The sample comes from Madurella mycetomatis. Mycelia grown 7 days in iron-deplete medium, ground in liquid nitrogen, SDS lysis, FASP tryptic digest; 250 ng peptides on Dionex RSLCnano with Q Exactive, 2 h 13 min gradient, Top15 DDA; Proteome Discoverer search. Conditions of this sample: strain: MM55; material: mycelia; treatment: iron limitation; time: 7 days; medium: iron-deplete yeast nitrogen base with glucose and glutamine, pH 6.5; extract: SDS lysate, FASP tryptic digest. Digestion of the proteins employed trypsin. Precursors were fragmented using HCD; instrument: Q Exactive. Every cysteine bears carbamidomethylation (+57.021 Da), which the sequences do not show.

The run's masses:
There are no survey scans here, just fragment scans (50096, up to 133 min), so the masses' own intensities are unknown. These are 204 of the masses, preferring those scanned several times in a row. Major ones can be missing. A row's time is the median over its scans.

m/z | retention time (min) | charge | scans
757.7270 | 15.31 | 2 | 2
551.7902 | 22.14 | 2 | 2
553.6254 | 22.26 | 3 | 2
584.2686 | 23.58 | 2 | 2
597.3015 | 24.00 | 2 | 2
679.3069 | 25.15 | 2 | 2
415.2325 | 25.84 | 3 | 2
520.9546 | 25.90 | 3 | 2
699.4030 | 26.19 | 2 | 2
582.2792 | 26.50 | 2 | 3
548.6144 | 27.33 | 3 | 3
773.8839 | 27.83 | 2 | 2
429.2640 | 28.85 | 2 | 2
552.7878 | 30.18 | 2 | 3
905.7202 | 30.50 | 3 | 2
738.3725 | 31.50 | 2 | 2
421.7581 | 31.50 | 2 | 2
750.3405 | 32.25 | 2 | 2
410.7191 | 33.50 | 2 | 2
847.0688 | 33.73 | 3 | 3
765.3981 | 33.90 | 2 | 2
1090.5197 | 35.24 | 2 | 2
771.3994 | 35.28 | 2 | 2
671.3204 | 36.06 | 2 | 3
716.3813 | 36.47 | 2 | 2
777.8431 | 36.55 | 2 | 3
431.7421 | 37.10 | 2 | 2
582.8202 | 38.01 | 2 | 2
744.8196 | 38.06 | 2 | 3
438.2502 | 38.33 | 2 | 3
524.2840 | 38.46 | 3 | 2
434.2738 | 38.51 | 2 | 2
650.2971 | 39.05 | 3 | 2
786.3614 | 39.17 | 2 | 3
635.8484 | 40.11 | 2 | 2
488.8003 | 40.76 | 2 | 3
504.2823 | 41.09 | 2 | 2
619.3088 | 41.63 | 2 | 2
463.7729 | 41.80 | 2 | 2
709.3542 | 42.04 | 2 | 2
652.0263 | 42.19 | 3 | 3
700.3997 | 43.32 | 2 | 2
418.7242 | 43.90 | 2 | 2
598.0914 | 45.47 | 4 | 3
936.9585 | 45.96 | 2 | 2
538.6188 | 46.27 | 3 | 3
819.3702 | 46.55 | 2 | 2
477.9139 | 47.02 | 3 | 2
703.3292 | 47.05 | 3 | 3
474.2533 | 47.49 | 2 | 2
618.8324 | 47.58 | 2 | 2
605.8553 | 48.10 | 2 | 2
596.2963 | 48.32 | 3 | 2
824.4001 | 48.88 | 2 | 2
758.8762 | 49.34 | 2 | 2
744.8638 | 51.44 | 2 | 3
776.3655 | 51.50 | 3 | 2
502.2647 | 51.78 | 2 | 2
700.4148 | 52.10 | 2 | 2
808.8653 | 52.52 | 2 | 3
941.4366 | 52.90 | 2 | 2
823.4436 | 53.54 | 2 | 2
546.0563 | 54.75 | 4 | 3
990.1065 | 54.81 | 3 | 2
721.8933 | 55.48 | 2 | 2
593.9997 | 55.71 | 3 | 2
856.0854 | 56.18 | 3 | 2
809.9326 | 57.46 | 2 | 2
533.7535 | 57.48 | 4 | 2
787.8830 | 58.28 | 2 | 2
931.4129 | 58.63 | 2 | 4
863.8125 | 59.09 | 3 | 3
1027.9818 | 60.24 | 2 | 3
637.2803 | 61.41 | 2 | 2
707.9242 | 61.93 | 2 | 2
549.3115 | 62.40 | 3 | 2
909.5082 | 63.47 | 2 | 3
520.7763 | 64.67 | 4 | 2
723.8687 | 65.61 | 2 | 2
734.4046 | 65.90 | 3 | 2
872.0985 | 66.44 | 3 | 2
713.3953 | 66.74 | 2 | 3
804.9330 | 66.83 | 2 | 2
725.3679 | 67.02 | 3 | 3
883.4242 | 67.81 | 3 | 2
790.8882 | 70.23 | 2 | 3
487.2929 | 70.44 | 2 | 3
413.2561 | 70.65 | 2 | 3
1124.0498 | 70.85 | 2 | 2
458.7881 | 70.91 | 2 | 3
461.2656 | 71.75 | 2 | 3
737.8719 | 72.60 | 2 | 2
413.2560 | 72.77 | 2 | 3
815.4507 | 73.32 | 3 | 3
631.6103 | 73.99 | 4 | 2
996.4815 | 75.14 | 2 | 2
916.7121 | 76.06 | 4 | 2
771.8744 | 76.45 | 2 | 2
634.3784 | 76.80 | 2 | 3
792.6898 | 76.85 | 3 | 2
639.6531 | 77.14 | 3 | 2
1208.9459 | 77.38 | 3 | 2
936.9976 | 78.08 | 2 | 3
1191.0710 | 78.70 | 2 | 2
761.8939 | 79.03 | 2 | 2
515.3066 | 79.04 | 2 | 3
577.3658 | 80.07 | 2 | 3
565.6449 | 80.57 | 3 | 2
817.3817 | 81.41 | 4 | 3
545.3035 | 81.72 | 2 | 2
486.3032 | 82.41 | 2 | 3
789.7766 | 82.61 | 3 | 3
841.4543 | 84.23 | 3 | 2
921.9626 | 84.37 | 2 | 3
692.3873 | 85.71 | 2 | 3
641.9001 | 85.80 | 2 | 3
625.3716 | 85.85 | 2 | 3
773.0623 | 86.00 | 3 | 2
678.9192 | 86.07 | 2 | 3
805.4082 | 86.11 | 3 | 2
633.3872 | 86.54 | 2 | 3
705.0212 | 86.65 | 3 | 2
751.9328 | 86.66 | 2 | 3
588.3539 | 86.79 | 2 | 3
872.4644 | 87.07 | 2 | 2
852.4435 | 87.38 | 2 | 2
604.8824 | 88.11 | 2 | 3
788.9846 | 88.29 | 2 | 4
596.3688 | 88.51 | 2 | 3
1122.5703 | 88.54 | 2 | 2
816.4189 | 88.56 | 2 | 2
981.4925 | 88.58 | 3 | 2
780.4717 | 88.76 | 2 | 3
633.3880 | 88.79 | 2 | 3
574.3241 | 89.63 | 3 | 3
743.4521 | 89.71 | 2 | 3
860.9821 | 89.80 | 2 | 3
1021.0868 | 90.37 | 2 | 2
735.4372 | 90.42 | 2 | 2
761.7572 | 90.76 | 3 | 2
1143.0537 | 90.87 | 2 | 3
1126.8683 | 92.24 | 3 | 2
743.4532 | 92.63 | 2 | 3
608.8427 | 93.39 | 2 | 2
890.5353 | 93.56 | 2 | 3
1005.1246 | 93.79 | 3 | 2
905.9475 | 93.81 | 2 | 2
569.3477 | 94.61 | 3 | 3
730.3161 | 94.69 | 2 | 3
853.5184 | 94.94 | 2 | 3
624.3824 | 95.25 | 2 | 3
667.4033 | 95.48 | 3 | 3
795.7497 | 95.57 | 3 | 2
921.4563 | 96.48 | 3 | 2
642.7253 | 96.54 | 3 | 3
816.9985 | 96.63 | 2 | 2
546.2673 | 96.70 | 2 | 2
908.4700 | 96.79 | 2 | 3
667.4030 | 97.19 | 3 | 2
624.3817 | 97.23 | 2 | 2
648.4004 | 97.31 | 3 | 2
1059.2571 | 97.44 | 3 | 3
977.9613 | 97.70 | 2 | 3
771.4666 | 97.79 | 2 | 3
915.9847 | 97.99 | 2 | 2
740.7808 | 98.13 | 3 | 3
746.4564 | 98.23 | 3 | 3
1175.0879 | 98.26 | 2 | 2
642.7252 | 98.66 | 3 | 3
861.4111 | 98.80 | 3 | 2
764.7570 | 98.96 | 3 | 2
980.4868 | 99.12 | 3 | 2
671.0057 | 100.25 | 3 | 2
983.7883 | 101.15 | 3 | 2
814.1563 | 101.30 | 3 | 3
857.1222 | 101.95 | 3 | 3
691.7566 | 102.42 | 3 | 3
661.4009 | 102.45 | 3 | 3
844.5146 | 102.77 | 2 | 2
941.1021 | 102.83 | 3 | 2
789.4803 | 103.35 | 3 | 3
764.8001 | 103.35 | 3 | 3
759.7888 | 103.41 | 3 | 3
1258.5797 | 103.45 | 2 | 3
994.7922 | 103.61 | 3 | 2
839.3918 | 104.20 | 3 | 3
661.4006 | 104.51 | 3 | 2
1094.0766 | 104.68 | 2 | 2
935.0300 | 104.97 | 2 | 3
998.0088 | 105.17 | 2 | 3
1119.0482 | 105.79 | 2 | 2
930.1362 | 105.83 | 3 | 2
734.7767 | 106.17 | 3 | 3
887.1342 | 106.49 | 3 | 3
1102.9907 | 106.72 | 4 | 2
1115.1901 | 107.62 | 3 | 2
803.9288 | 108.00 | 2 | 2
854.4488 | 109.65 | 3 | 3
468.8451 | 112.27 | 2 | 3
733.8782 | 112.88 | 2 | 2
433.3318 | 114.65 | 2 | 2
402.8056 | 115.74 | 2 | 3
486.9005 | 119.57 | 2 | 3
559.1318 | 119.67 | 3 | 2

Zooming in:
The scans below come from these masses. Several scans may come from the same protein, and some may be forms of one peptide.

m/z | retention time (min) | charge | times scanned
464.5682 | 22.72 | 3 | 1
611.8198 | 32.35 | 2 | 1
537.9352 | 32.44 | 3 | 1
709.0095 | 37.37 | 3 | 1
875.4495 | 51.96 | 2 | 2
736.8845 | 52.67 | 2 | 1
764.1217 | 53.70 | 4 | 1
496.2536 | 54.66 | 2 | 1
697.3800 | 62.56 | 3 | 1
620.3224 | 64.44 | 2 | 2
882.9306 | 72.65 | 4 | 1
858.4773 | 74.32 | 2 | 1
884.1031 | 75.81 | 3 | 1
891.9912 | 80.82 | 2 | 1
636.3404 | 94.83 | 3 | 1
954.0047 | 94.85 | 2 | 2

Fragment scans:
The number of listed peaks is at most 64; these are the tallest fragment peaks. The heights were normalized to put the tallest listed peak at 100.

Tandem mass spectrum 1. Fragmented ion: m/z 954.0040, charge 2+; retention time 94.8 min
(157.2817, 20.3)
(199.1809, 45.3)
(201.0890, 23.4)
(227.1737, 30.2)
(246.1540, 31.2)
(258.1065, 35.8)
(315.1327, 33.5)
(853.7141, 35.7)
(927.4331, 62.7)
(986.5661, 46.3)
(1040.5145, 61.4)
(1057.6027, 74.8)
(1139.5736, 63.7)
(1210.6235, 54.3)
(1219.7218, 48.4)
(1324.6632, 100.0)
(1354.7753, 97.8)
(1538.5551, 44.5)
Interpreted peaks: 927.4331 y8 | 1040.5145 y9 +L | 1139.5736 y10 +V | 1210.6235 y11 +A | 1324.6632 y12 +N | 227.1737 b2 +LL | 199.1809 a2 | 258.1065 int. EQ
Plausible peptides:
1. LLEQVNAVLGSFFQGER, 90%
Source protein: Elongation factor 2 (MMYC01_207782, A0A175VW71)

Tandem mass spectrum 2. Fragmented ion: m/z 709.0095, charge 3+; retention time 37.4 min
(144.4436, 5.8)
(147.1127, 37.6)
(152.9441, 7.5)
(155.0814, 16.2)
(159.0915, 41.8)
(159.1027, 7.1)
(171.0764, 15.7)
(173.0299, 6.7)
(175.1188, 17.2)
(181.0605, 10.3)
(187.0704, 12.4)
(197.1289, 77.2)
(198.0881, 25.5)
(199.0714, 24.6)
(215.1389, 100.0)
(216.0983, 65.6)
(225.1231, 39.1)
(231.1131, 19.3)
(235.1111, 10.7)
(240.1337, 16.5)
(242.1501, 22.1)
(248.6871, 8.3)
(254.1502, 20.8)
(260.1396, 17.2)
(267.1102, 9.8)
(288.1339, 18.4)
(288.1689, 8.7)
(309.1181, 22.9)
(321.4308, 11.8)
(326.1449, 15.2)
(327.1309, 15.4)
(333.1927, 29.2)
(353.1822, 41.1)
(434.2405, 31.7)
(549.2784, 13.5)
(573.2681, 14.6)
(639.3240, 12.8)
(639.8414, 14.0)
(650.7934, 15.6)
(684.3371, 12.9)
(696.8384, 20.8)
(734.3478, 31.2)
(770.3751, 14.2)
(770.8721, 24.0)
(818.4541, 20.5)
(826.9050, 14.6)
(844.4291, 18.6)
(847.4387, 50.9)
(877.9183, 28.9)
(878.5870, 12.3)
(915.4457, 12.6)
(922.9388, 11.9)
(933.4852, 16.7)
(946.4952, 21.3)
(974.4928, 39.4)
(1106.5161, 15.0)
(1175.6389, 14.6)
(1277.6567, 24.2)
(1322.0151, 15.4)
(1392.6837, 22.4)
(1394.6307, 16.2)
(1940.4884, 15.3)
Interpreted peaks: 147.1127 y1 +K | 333.1927 y2 +W | 434.2405 y3 +T | 818.4541 y6 +RLD | 933.4852 y7 +D | 1277.6567 y10 +SEK | 639.3240 y10^2 | 1392.6837 y11 +D | 696.8384 y11^2 | 770.3751 y12^2 +F | 877.9183 y14^2 +SQ | 225.1231 b2-H2O | 353.1822 b3-H2O | 215.1389 a2 | 159.0915 W immonium | 770.8721 y12^2+i
Plausible peptides:
1. ELQSQFDSEKDRLDTWK, 99%
Source protein: Elongation factor 2 (MMYC01_207782, A0A175VW71)

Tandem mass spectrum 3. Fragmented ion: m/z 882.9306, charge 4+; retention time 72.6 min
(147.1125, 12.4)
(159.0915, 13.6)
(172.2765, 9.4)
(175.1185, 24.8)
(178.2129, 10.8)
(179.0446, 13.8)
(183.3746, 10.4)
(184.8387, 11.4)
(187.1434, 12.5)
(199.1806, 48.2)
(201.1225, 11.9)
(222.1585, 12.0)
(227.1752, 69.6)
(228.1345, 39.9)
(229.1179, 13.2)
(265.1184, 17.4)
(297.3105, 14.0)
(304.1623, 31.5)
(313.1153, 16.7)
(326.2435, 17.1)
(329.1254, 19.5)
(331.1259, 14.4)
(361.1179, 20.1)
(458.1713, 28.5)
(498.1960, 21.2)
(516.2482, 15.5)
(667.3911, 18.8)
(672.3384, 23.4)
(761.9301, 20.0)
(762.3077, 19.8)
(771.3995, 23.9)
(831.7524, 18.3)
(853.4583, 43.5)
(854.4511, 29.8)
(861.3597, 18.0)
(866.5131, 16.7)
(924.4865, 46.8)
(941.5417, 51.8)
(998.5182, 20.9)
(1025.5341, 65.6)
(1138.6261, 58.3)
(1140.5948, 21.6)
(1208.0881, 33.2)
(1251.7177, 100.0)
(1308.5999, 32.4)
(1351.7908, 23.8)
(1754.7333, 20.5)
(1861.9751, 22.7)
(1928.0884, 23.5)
Interpreted peaks: 175.1185 y1 +R | 304.1623 y2 +E | 667.3911 y5 +LHL | 853.4583 y7 +GE | 924.4865 y8 +A | 1025.5341 y9 +T | 1138.6261 y10 +L | 1251.7177 y11 +L | 1208.0881 y21^2 | 227.1752 b2 +LL | 326.2435 b3 +V | 199.1806 a2 | 228.1345 int. VQ | 313.1153 int. QSD-H2O | 329.1254 int. PCA | 331.1259 int. QSD | 361.1179 int. CAE | 458.1713 int. PCAE
Plausible peptides:
1. LLVQSDPCAEYEQFSSGEHVLLTAGELHLER with an M+1 precursor, 55%
2. LLVQ(+0.98)SDPCAEYEQFSSGEHVLLTAGELHLER, 25%
3. LLVQSDPCAEYEQ(+0.98)FSSGEHVLLTAGELHLER, 10%
A deamidated peptide is hard to tell from a heavier isotope of the unmodified one.
Source protein: Elongation factor 2 (MMYC01_207782, A0A175VW71)

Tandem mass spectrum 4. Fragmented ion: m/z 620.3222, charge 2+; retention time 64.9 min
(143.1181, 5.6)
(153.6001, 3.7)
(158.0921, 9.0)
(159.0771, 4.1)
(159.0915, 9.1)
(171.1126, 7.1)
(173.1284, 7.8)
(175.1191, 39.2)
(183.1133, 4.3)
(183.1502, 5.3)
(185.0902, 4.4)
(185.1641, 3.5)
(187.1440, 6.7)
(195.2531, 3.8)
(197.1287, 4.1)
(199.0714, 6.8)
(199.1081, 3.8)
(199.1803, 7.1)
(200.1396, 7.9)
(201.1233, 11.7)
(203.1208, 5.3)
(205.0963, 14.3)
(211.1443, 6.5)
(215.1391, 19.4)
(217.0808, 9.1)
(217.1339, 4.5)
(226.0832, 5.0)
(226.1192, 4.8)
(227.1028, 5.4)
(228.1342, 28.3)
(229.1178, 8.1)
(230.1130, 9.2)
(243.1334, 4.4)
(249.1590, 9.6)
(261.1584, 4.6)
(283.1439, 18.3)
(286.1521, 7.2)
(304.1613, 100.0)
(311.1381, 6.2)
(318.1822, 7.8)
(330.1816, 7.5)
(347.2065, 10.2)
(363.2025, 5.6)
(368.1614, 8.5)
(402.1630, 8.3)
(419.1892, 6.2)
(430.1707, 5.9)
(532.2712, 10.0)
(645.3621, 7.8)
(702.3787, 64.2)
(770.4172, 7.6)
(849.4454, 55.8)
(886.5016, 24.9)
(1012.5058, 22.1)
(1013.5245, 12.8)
Interpreted peaks: 175.1191 y1 +R | 304.1613 y2 +E | 419.1892 y3 +D | 532.2712 y4 +I | 645.3621 y5 +L | 702.3787 y6 +G | 849.4454 y7 +F | 1012.5058 y8 +Y | 228.1342 b3 +GGL | 158.0921 y1-NH3 | 286.1521 y2-H2O | 402.1630 y3-NH3 | 200.1396 a3 | 143.1181 int. GL-CO | 171.1126 int. GL | 201.1233 int. ID-CO | 205.0963 int. FG | 229.1178 int. ID | 283.1439 int. YF-CO | 311.1381 int. YF | 318.1822 int. FGL | 368.1614 int. YFG
Plausible peptides:
1. GGLYFGLIDER, 99%
Source protein: Uncharacterized protein (MMYC01_201558, A0A175WF61)

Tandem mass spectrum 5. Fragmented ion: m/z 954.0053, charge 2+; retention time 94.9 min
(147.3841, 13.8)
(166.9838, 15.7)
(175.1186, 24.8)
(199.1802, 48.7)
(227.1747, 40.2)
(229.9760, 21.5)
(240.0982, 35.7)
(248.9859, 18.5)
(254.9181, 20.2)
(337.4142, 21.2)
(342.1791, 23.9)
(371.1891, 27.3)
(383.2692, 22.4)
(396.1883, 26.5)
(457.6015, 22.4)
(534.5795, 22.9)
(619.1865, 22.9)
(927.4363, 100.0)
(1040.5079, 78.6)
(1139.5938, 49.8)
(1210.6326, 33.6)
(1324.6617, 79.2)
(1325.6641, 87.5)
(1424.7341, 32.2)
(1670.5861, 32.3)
The same precursor as scan 1 and at about the same time. The peaks in common include scan 1's b2, y8, y9, y10, y11 and y12.
Interpreted peaks: 175.1186 y1 +R | 927.4363 y8 | 1040.5079 y9 +L | 1139.5938 y10 +V | 1210.6326 y11 +A | 1324.6617 y12 +N | 227.1747 b2 +LL | 199.1802 a2 | 342.1791 int. QVN | 371.1891 int. LEQ | 1325.6641 y12+i
Plausible peptides:
1. LLEQVNAVLGSFFQGER, 90%
Source protein: Elongation factor 2 (MMYC01_207782, A0A175VW71)

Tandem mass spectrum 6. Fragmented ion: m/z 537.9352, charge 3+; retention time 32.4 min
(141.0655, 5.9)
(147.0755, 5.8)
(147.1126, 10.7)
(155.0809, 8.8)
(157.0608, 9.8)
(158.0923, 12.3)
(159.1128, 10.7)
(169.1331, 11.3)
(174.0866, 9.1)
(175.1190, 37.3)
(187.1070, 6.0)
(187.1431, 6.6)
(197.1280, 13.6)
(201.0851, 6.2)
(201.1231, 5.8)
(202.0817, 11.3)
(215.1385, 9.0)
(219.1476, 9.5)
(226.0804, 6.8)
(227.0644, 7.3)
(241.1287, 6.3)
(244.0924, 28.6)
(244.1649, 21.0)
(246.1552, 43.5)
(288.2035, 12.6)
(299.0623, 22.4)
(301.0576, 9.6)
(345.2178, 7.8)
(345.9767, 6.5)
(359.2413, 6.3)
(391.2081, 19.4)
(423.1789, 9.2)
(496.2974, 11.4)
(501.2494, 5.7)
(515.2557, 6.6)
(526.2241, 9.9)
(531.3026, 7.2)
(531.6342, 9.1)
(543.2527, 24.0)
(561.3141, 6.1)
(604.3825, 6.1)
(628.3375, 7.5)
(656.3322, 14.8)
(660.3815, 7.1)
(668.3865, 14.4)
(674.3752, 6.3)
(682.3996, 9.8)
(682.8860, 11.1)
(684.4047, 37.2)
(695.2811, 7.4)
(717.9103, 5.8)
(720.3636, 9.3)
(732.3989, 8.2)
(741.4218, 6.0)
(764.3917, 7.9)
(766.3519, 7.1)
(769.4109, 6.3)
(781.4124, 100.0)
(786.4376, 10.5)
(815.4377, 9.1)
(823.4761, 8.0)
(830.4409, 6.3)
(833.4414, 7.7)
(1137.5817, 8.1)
Interpreted peaks: 175.1190 y1 +R | 246.1552 y2 +A | 359.2413 y3 +I | 496.2974 y4 +H | 781.4124 y7 +PGM | 391.2081 y7^2 | 1137.5817 y10 +DQL | 202.0817 b2 +NS | 158.0923 y1-NH3 | 764.3917 y7-NH3 | 174.0866 a2 | 423.1789 int. PGMH
Plausible peptides:
1. NSSSVDQLPGMHIAR, 99%
Source protein: Uncharacterized protein (MMYC01_201558, A0A175WF61)

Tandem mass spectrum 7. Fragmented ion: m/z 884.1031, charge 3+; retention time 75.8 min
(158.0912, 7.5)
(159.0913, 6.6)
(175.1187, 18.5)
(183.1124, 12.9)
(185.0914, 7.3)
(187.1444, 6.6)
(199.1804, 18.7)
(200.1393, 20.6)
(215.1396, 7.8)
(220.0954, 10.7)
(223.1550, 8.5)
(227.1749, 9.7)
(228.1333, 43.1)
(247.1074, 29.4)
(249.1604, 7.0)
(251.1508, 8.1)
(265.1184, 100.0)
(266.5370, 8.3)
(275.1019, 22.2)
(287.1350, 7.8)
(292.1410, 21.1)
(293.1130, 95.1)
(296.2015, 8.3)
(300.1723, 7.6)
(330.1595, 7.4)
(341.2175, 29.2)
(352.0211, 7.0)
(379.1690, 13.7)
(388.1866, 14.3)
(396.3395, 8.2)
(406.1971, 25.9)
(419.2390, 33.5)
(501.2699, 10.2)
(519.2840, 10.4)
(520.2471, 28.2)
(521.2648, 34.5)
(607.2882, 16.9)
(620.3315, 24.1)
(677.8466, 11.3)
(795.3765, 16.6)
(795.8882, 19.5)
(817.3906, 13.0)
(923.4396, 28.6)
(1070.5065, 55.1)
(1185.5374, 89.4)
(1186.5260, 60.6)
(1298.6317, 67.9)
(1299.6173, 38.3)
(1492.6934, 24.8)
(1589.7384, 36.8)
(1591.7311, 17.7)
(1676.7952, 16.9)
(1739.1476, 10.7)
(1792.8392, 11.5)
Interpreted peaks: 175.1187 y1 +R | 521.2648 y5 | 620.3315 y6 +V | 923.4396 y9 +SSE | 1070.5065 y10 +F | 1185.5374 y11 +D | 1298.6317 y12 +I | 1492.6934 y14 +GH | 1589.7384 y15 +P | 795.3765 y15^2 | 1676.7952 y16 +S | 293.1130 b2 +EY | 406.1971 b3 +L | 519.2840 b4 +I | 158.0912 y1-NH3 | 275.1019 b2-H2O | 388.1866 b3-H2O | 501.2699 b4-H2O | 265.1184 a2 | 185.0914 int. SP | 199.1804 int. LI-CO | 200.1393 int. IN-CO | 223.1550 int. HI-CO | 227.1749 int. LI | 228.1333 int. IN | 251.1508 int. HI | 292.1410 int. PGH | 341.2175 int. LIN | 379.1690 int. SPGH | 520.2471 int. PGHID
Plausible peptides:
1. EYLINLIDSPGHIDFSSEVSTASR, 99%
Source protein: Elongation factor 2 (MMYC01_207782, A0A175VW71)

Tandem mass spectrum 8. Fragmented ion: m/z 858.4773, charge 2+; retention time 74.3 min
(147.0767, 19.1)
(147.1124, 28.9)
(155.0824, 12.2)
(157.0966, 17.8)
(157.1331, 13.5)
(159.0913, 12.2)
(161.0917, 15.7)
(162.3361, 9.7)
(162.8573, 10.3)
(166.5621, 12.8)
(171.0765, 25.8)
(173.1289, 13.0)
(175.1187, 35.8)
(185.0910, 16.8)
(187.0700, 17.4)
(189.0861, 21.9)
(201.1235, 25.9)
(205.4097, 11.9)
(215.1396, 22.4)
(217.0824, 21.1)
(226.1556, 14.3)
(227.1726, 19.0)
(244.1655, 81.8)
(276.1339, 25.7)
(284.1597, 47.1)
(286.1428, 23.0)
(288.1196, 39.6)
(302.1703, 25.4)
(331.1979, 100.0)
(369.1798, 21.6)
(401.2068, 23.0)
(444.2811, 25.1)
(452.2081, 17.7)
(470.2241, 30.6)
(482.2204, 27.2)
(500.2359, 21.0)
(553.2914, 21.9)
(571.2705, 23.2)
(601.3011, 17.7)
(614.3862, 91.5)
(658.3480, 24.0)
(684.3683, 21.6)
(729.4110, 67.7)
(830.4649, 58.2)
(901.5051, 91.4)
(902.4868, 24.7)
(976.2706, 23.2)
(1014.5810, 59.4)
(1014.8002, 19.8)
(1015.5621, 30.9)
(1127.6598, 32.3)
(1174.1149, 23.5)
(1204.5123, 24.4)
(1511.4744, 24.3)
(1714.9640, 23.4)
Interpreted peaks: 147.1124 y1 +K | 244.1655 y2 +P | 331.1979 y3 +S | 444.2811 y4 +I | 614.3862 y6 +GI | 729.4110 y7 +N(+0.98) | 830.4649 y8 +T | 901.5051 y9 +A | 1014.5810 y10 +L | 1127.6598 y11 +L | 189.0861 b2 +TS | 302.1703 b3 +L | 226.1556 y2-H2O | 171.0765 b2-H2O | 284.1597 b3-H2O | 500.2359 b5-H2O | 571.2705 b6-H2O | 161.0917 a2 | 157.0966 int. SP-CO | 173.1289 int. SL-CO | 185.0910 int. SP | 187.0700 int. DA | 201.1235 int. SL | 215.1396 int. LT | 217.0824 int. TD | 288.1196 int. TDA
Plausible peptides:
1. TSLTDALLATN(+0.98)GIISPK, 99%
Source protein: Elongation factor 2 (MMYC01_207782, A0A175VW71)

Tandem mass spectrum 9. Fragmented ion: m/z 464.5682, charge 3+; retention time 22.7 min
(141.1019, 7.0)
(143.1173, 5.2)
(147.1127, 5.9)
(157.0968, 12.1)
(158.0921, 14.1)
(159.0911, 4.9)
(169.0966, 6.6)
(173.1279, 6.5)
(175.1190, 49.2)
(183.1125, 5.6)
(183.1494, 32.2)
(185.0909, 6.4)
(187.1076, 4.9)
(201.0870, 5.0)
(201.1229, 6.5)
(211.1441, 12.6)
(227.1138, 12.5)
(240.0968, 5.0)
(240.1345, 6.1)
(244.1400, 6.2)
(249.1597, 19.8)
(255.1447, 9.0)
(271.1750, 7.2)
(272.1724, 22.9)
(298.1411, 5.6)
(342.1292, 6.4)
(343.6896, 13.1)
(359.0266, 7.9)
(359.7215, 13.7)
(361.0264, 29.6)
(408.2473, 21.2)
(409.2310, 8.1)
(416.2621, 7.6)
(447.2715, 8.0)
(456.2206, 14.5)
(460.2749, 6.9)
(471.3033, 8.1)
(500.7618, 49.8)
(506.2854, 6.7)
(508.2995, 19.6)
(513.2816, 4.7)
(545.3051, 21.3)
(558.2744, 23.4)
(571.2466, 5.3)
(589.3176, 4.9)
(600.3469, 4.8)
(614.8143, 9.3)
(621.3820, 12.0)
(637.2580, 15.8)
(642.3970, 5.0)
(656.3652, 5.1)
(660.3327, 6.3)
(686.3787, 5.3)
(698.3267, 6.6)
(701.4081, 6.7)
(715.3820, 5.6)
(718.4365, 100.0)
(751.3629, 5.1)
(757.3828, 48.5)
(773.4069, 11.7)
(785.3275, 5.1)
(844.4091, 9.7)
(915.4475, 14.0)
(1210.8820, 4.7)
Interpreted peaks: 175.1190 y1 +R | 416.2621 y3 +QL | 545.3051 y4 +E | 660.3327 y5 +D | 757.3828 y6 +P | 500.7618 y8^2 +SR | 558.2744 y9^2 +D | 614.8143 y10^2 +L | 158.0921 y1-NH3 | 271.1750 y2-NH3 | 249.1597 a2 | 342.1292 int. PDE | 456.2206 int. DSRP
Plausible peptides:
1. YLDSRPDEQLR, 99%
Source protein: Elongation factor 2 (MMYC01_207782, A0A175VW71)

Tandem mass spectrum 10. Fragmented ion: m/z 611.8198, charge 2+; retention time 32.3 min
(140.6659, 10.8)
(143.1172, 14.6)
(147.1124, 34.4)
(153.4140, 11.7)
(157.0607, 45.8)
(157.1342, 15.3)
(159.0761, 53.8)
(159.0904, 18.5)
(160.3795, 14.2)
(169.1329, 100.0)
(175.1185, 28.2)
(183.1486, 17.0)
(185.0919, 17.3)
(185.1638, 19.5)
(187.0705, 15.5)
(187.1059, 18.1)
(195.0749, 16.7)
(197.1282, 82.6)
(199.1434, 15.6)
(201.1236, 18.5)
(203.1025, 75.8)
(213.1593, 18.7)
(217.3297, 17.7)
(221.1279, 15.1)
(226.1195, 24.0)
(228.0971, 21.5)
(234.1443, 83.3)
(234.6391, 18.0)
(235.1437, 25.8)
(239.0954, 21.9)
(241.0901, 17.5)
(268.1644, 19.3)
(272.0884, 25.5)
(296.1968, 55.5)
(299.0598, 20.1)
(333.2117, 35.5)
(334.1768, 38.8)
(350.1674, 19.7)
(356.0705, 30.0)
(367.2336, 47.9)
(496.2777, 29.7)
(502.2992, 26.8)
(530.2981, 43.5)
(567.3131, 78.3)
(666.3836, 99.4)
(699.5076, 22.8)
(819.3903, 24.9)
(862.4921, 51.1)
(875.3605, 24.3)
Interpreted peaks: 147.1124 y1 +K | 234.1443 y2 +S | 333.2117 y3 +V | 496.2777 y4 +Y | 567.3131 y5 +A | 666.3836 y6 +V | 862.4921 y8 +PV | 159.0761 b2 +AS | 228.0971 b3-H2O | 296.1968 int. PVV | 334.1768 int. VAY | 350.1674 int. YVS | 367.2336 int. PVVA | 530.2981 int. PVVAY
Plausible peptides:
1. ASSDPVVAYVSK, 99%
Source protein: Elongation factor 2 (MMYC01_207782, A0A175VW71)

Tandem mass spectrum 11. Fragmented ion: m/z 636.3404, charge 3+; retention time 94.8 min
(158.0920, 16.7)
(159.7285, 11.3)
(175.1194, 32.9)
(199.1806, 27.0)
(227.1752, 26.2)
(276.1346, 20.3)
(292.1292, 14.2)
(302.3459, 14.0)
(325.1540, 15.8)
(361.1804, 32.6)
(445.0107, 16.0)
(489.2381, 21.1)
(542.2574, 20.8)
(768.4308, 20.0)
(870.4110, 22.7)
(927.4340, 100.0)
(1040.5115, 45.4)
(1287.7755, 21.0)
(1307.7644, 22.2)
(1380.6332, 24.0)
Same neutral mass as scan 5, at another charge and at about the same time. Shared peaks include that scan's b2, y1, y8 and y9.
Interpreted peaks: 175.1194 y1 +R | 361.1804 y3 +GE | 489.2381 y4 +Q | 870.4110 y7 +SFF | 927.4340 y8 +G | 1040.5115 y9 +L | 227.1752 b2 +LL | 768.4308 b7 | 158.0920 y1-NH3 | 199.1806 a2 | 276.1346 int. FQ | 292.1292 int. GSF
Plausible peptides:
1. LLEQVNAVLGSFFQGER, 99%
Source protein: Elongation factor 2 (MMYC01_207782, A0A175VW71)

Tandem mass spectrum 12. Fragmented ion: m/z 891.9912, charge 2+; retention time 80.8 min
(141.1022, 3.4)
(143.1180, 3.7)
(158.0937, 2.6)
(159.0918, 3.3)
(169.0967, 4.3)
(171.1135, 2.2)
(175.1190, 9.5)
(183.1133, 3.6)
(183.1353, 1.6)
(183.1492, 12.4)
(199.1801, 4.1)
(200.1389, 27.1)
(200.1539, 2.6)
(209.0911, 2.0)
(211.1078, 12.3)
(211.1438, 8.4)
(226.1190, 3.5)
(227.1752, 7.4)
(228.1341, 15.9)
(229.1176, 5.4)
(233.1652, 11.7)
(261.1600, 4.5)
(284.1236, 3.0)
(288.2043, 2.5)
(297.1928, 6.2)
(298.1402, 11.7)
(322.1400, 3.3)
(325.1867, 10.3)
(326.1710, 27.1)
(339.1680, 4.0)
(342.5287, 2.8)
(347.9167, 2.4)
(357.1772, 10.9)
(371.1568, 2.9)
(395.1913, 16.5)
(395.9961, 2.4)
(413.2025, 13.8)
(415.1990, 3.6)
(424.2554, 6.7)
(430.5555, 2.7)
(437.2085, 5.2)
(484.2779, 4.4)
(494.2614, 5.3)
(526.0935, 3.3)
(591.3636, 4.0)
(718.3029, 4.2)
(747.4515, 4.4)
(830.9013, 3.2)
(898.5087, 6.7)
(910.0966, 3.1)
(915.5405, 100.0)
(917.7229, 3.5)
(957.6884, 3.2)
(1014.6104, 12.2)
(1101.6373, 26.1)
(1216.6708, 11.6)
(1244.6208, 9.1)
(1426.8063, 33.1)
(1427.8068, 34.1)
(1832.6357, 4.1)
Interpreted peaks: 175.1190 y1 +R | 288.2043 y2 +I | 591.3636 y5 +VFG | 747.4515 y7 +GV | 915.5405 y9 +PA | 1014.6104 y10 +V | 1101.6373 y11 +S | 1216.6708 y12 +D | 1426.8063 y14 +PL | 228.1341 b2 +NL | 357.1772 b3 +E | 158.0937 y1-NH3 | 898.5087 y9-NH3 | 211.1078 b2-NH3 | 339.1680 b3-H2O | 200.1389 a2 | 141.1022 int. PA-CO | 143.1180 int. GI-CO | 169.0967 int. PA | 171.1135 int. GI | 183.1492 int. PL-CO | 211.1438 int. PL | 226.1190 int. PAG | 229.1176 int. LD | 325.1867 int. VPAG | 326.1710 int. PLD | 413.2025 int. PLDS | 424.2554 int. PAGVV | 1427.8068 y14+i
Plausible peptides:
1. NLEPLDSVPAGVVFGIR, 99%
Source protein: Elongation factor 2 (MMYC01_207782, A0A175VW71)

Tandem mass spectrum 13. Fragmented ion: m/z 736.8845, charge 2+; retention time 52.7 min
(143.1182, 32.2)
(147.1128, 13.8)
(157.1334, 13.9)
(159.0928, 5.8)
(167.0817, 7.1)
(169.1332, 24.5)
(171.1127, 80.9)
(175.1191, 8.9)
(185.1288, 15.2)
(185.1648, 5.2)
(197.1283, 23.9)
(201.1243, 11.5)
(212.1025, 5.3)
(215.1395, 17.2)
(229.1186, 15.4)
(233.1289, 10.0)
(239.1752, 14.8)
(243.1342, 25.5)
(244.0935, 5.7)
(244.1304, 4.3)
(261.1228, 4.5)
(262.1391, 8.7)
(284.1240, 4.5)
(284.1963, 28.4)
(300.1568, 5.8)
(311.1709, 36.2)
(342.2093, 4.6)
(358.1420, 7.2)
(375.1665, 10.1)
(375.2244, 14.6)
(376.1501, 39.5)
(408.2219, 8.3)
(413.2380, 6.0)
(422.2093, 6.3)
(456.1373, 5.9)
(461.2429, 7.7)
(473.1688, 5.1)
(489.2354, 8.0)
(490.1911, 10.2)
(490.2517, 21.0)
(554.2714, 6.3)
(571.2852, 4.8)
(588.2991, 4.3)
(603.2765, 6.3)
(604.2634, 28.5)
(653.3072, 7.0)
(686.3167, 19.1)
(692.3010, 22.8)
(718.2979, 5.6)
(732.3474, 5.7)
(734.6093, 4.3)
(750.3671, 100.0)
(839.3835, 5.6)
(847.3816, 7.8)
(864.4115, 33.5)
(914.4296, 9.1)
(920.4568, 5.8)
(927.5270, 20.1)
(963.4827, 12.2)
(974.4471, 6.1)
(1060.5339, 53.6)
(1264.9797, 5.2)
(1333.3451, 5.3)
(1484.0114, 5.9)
Interpreted peaks: 147.1128 y1 +K | 262.1391 y2 +D | 375.2244 y3 +L | 490.2517 y4 +D | 653.3072 y5 +Y | 750.3671 y6 +P | 864.4115 y7 +N | 963.4827 y8 +V | 1060.5339 y9 +P | 171.1127 b2 +VA | 284.1963 b3 +L | 413.2380 b4 +E | 244.1304 y2-H2O | 732.3474 y6-H2O | 847.3816 y7-NH3 | 143.1182 a2 | 157.1334 int. AL-CO | 169.1332 int. PV-CO | 185.1288 int. AL | 197.1283 int. PV | 201.1243 int. DL-CO | 212.1025 int. NP | 215.1395 int. LE-CO | 229.1186 int. DL | 233.1289 int. PY-CO | 243.1342 int. LE | 261.1228 int. PY | 311.1709 int. PVN | 375.1665 int. NPY | 376.1501 int. PYD | 408.2219 int. PVNP | 489.2354 int. PYDL | 490.1911 int. NPYD | 571.2852 int. PVNPY | 604.2634 int. PYDLD | 686.3167 int. PVNPYD
Plausible peptides:
1. VALEPVNPYDLDK, 99%
Source protein: Elongation factor 2 (MMYC01_207782, A0A175VW71)

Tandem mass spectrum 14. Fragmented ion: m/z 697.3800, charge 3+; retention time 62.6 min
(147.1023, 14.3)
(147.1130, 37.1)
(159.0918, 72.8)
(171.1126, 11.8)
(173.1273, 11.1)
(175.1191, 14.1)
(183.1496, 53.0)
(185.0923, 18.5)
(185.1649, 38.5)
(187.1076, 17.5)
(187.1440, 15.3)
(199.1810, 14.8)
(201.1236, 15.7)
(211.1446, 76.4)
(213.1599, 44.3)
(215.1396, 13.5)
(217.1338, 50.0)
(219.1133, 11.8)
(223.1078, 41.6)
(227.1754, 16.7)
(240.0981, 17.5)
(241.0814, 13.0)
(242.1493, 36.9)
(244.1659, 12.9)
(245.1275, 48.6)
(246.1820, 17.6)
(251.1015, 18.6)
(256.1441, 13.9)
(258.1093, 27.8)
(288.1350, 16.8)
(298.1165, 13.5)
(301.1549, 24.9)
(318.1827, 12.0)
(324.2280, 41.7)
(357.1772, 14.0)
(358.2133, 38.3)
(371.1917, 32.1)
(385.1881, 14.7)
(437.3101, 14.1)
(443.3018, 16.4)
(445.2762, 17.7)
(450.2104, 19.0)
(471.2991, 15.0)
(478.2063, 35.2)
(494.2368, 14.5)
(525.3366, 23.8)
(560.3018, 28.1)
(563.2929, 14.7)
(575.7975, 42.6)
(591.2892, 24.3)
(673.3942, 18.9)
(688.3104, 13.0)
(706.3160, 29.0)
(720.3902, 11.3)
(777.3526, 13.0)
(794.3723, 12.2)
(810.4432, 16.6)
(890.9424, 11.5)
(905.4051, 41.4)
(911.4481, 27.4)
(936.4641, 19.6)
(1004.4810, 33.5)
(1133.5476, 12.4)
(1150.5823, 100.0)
Interpreted peaks: 147.1130 y1 +K | 246.1820 y2 +V | 445.2762 y4 +AQ | 560.3018 y5 +D | 673.3942 y6 +I | 810.4432 y7 +H | 1150.5823 y11 | 575.7975 y11^2 | 245.1275 b2 +FP | 358.2133 b3 +L | 471.2991 b4 +L | 1133.5476 y11-NH3 | 217.1338 a2 | 443.3018 a4 | 324.2280 int. PLL | 357.1772 int. QEV | 371.1917 int. LQE | 437.3101 int. PLLL | 478.2063 int. PGGEH | 591.2892 int. PGGEHI
Plausible peptides:
1. FPLLLQEVPGGEHIDAQVK, 99%
Source protein: Elongation factor 2 (MMYC01_207782, A0A175VW71)

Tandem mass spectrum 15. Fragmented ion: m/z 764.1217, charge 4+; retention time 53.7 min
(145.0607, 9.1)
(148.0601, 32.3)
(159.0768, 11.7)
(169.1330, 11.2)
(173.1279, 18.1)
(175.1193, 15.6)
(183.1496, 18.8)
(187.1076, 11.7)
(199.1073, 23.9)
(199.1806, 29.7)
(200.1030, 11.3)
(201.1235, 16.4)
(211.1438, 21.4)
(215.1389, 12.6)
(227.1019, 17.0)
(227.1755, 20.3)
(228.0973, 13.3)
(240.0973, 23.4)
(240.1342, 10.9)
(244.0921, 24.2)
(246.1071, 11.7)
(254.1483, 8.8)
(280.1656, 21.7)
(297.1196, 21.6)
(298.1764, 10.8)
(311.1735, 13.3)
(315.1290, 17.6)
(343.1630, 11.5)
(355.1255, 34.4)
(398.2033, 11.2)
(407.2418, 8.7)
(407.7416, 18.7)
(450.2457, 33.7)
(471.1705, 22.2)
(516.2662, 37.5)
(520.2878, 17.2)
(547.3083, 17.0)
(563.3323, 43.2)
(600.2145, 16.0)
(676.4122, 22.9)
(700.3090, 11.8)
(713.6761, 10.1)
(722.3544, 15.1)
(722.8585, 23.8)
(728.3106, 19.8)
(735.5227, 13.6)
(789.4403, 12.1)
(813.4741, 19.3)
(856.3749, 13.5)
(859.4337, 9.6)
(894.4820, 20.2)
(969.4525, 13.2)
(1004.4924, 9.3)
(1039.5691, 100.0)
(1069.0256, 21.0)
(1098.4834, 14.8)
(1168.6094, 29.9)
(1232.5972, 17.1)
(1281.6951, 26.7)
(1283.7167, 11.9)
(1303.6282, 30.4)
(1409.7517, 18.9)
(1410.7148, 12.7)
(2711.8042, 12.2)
Interpreted peaks: 175.1193 y1 +R | 450.2457 y4 +GFA | 563.3323 y5 +I | 676.4122 y6 +L | 813.4741 y7 +H | 407.2418 y7^2 | 1039.5691 y9 +PE | 520.2878 y9^2 | 1168.6094 y10 +E | 1281.6951 y11 +I | 1409.7517 y12 +Q | 1069.0256 y18^2 | 145.0607 b2 +SG | 246.1071 b3 +T | 228.0973 b3-H2O | 315.1290 b4-H2O | 343.1630 int. QDV | 471.1705 int. PEED | 600.2145 int. PEEDE | 728.3106 int. PEEDEK
Plausible peptides:
1. SGTSLEQDVPEEDEKQIEPEHLIGFAR, 90%
Source protein: Elongation factor 2 (MMYC01_207782, A0A175VW71)

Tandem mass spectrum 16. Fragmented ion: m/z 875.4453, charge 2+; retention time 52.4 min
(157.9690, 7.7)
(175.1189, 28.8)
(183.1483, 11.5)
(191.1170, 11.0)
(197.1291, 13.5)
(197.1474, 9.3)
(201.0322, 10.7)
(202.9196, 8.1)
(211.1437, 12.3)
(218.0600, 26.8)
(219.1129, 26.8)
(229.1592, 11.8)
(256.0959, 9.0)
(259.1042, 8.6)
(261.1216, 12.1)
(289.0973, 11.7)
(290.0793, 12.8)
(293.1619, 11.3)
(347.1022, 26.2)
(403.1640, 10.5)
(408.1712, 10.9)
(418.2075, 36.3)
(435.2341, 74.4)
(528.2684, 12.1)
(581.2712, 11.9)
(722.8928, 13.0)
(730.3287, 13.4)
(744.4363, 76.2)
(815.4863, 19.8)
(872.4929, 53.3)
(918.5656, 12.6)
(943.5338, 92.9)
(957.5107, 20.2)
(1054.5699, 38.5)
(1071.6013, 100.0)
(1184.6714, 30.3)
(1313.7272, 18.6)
Interpreted peaks: 175.1189 y1 +R | 435.2341 y3 +PY | 744.4363 y6 +PIV | 815.4863 y7 +A | 872.4929 y8 +G | 943.5338 y9 +A | 1071.6013 y10 +Q | 1184.6714 y11 +I | 1313.7272 y12 +E | 219.1129 b2 +FA | 418.2075 y3-NH3 | 1054.5699 y10-NH3 | 191.1170 a2 | 183.1483 int. PI-CO | 197.1291 int. VP | 211.1437 int. PI | 218.0600 int. GC | 261.1216 int. PY | 289.0973 int. AGC | 290.0793 int. CE | 347.1022 int. GCE | 403.1640 int. CEI
Plausible peptides:
1. FAGCEIQAGAPIVPYR with an M+1 precursor, 99%
Source protein: Elongation factor 2 (MMYC01_207782, A0A175VW71)

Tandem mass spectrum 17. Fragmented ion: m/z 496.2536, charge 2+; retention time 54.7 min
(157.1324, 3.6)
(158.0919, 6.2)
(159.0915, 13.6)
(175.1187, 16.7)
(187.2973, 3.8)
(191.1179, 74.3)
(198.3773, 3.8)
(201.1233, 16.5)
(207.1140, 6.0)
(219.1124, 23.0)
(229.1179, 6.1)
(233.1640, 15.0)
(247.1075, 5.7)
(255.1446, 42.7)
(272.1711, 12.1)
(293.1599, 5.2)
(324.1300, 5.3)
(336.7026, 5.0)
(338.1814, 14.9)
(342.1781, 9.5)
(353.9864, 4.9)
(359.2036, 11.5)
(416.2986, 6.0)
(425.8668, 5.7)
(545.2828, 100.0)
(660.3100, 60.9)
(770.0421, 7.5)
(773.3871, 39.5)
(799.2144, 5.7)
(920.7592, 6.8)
Interpreted peaks: 175.1187 y1 +R | 272.1711 y2 +P | 359.2036 y3 +S | 545.2828 y4 +W | 660.3100 y5 +D | 773.3871 y6 +L | 219.1124 b2 +AF | 158.0919 y1-NH3 | 255.1446 y2-NH3 | 342.1781 y3-NH3 | 191.1179 a2 | 201.1233 int. LD-CO | 229.1179 int. LD | 159.0915 W immonium
Plausible peptides:
1. AFLDWSPR, 99%
Source protein: Elongation factor 2 (MMYC01_207782, A0A175VW71)

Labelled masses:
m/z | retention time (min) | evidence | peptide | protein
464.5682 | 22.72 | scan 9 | YLDSRPDEQLR | Elongation factor 2 (A0A175VW71)
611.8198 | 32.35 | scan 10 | ASSDPVVAYVSK | Elongation factor 2 (A0A175VW71)
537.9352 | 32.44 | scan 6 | NSSSVDQLPGMHIAR | Uncharacterized protein (A0A175WF61)
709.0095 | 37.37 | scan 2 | ELQSQFDSEKDRLDTWK | Elongation factor 2 (A0A175VW71)
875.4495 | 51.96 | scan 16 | FAGCEIQAGAPIVPYR with an M+1 precursor | Elongation factor 2 (A0A175VW71)
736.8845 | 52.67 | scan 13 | VALEPVNPYDLDK | Elongation factor 2 (A0A175VW71)
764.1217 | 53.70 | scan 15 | SGTSLEQDVPEEDEKQIEPEHLIGFAR | Elongation factor 2 (A0A175VW71)
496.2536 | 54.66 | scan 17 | AFLDWSPR | Elongation factor 2 (A0A175VW71)
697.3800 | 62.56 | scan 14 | FPLLLQEVPGGEHIDAQVK | Elongation factor 2 (A0A175VW71)
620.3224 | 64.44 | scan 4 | GGLYFGLIDER | Uncharacterized protein (A0A175WF61)
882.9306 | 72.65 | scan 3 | LLVQSDPCAEYEQFSSGEHVLLTAGELHLER with an M+1 precursor (uncertain) | Elongation factor 2 (A0A175VW71)
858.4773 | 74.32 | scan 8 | TSLTDALLATN(+0.98)GIISPK | Elongation factor 2 (A0A175VW71)
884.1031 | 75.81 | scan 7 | EYLINLIDSPGHIDFSSEVSTASR | Elongation factor 2 (A0A175VW71)
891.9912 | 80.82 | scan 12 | NLEPLDSVPAGVVFGIR | Elongation factor 2 (A0A175VW71)
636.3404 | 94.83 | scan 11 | LLEQVNAVLGSFFQGER | Elongation factor 2 (A0A175VW71)
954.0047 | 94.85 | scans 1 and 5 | LLEQVNAVLGSFFQGER | Elongation factor 2 (A0A175VW71)

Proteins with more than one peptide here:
- Scans 1, 2, 3, 5, 7, 8, 9, 10, 11, 12, 13, 14, 15, 16 and 17: 13 peptides of Elongation factor 2 (MMYC01_207782, A0A175VW71). These scans cover residues 30-46, 53-63, 92-115, 176-192, 395-413, 422-433, 488-514, 559-575, 612-624, 631-661, 670-685, 794-810 and 935-942 of its 1082 residues.
- Scans 4 and 6: 2 peptides of Uncharacterized protein (MMYC01_201558, A0A175WF61). These scans cover residues 41-51 and 181-195 of its 264 residues.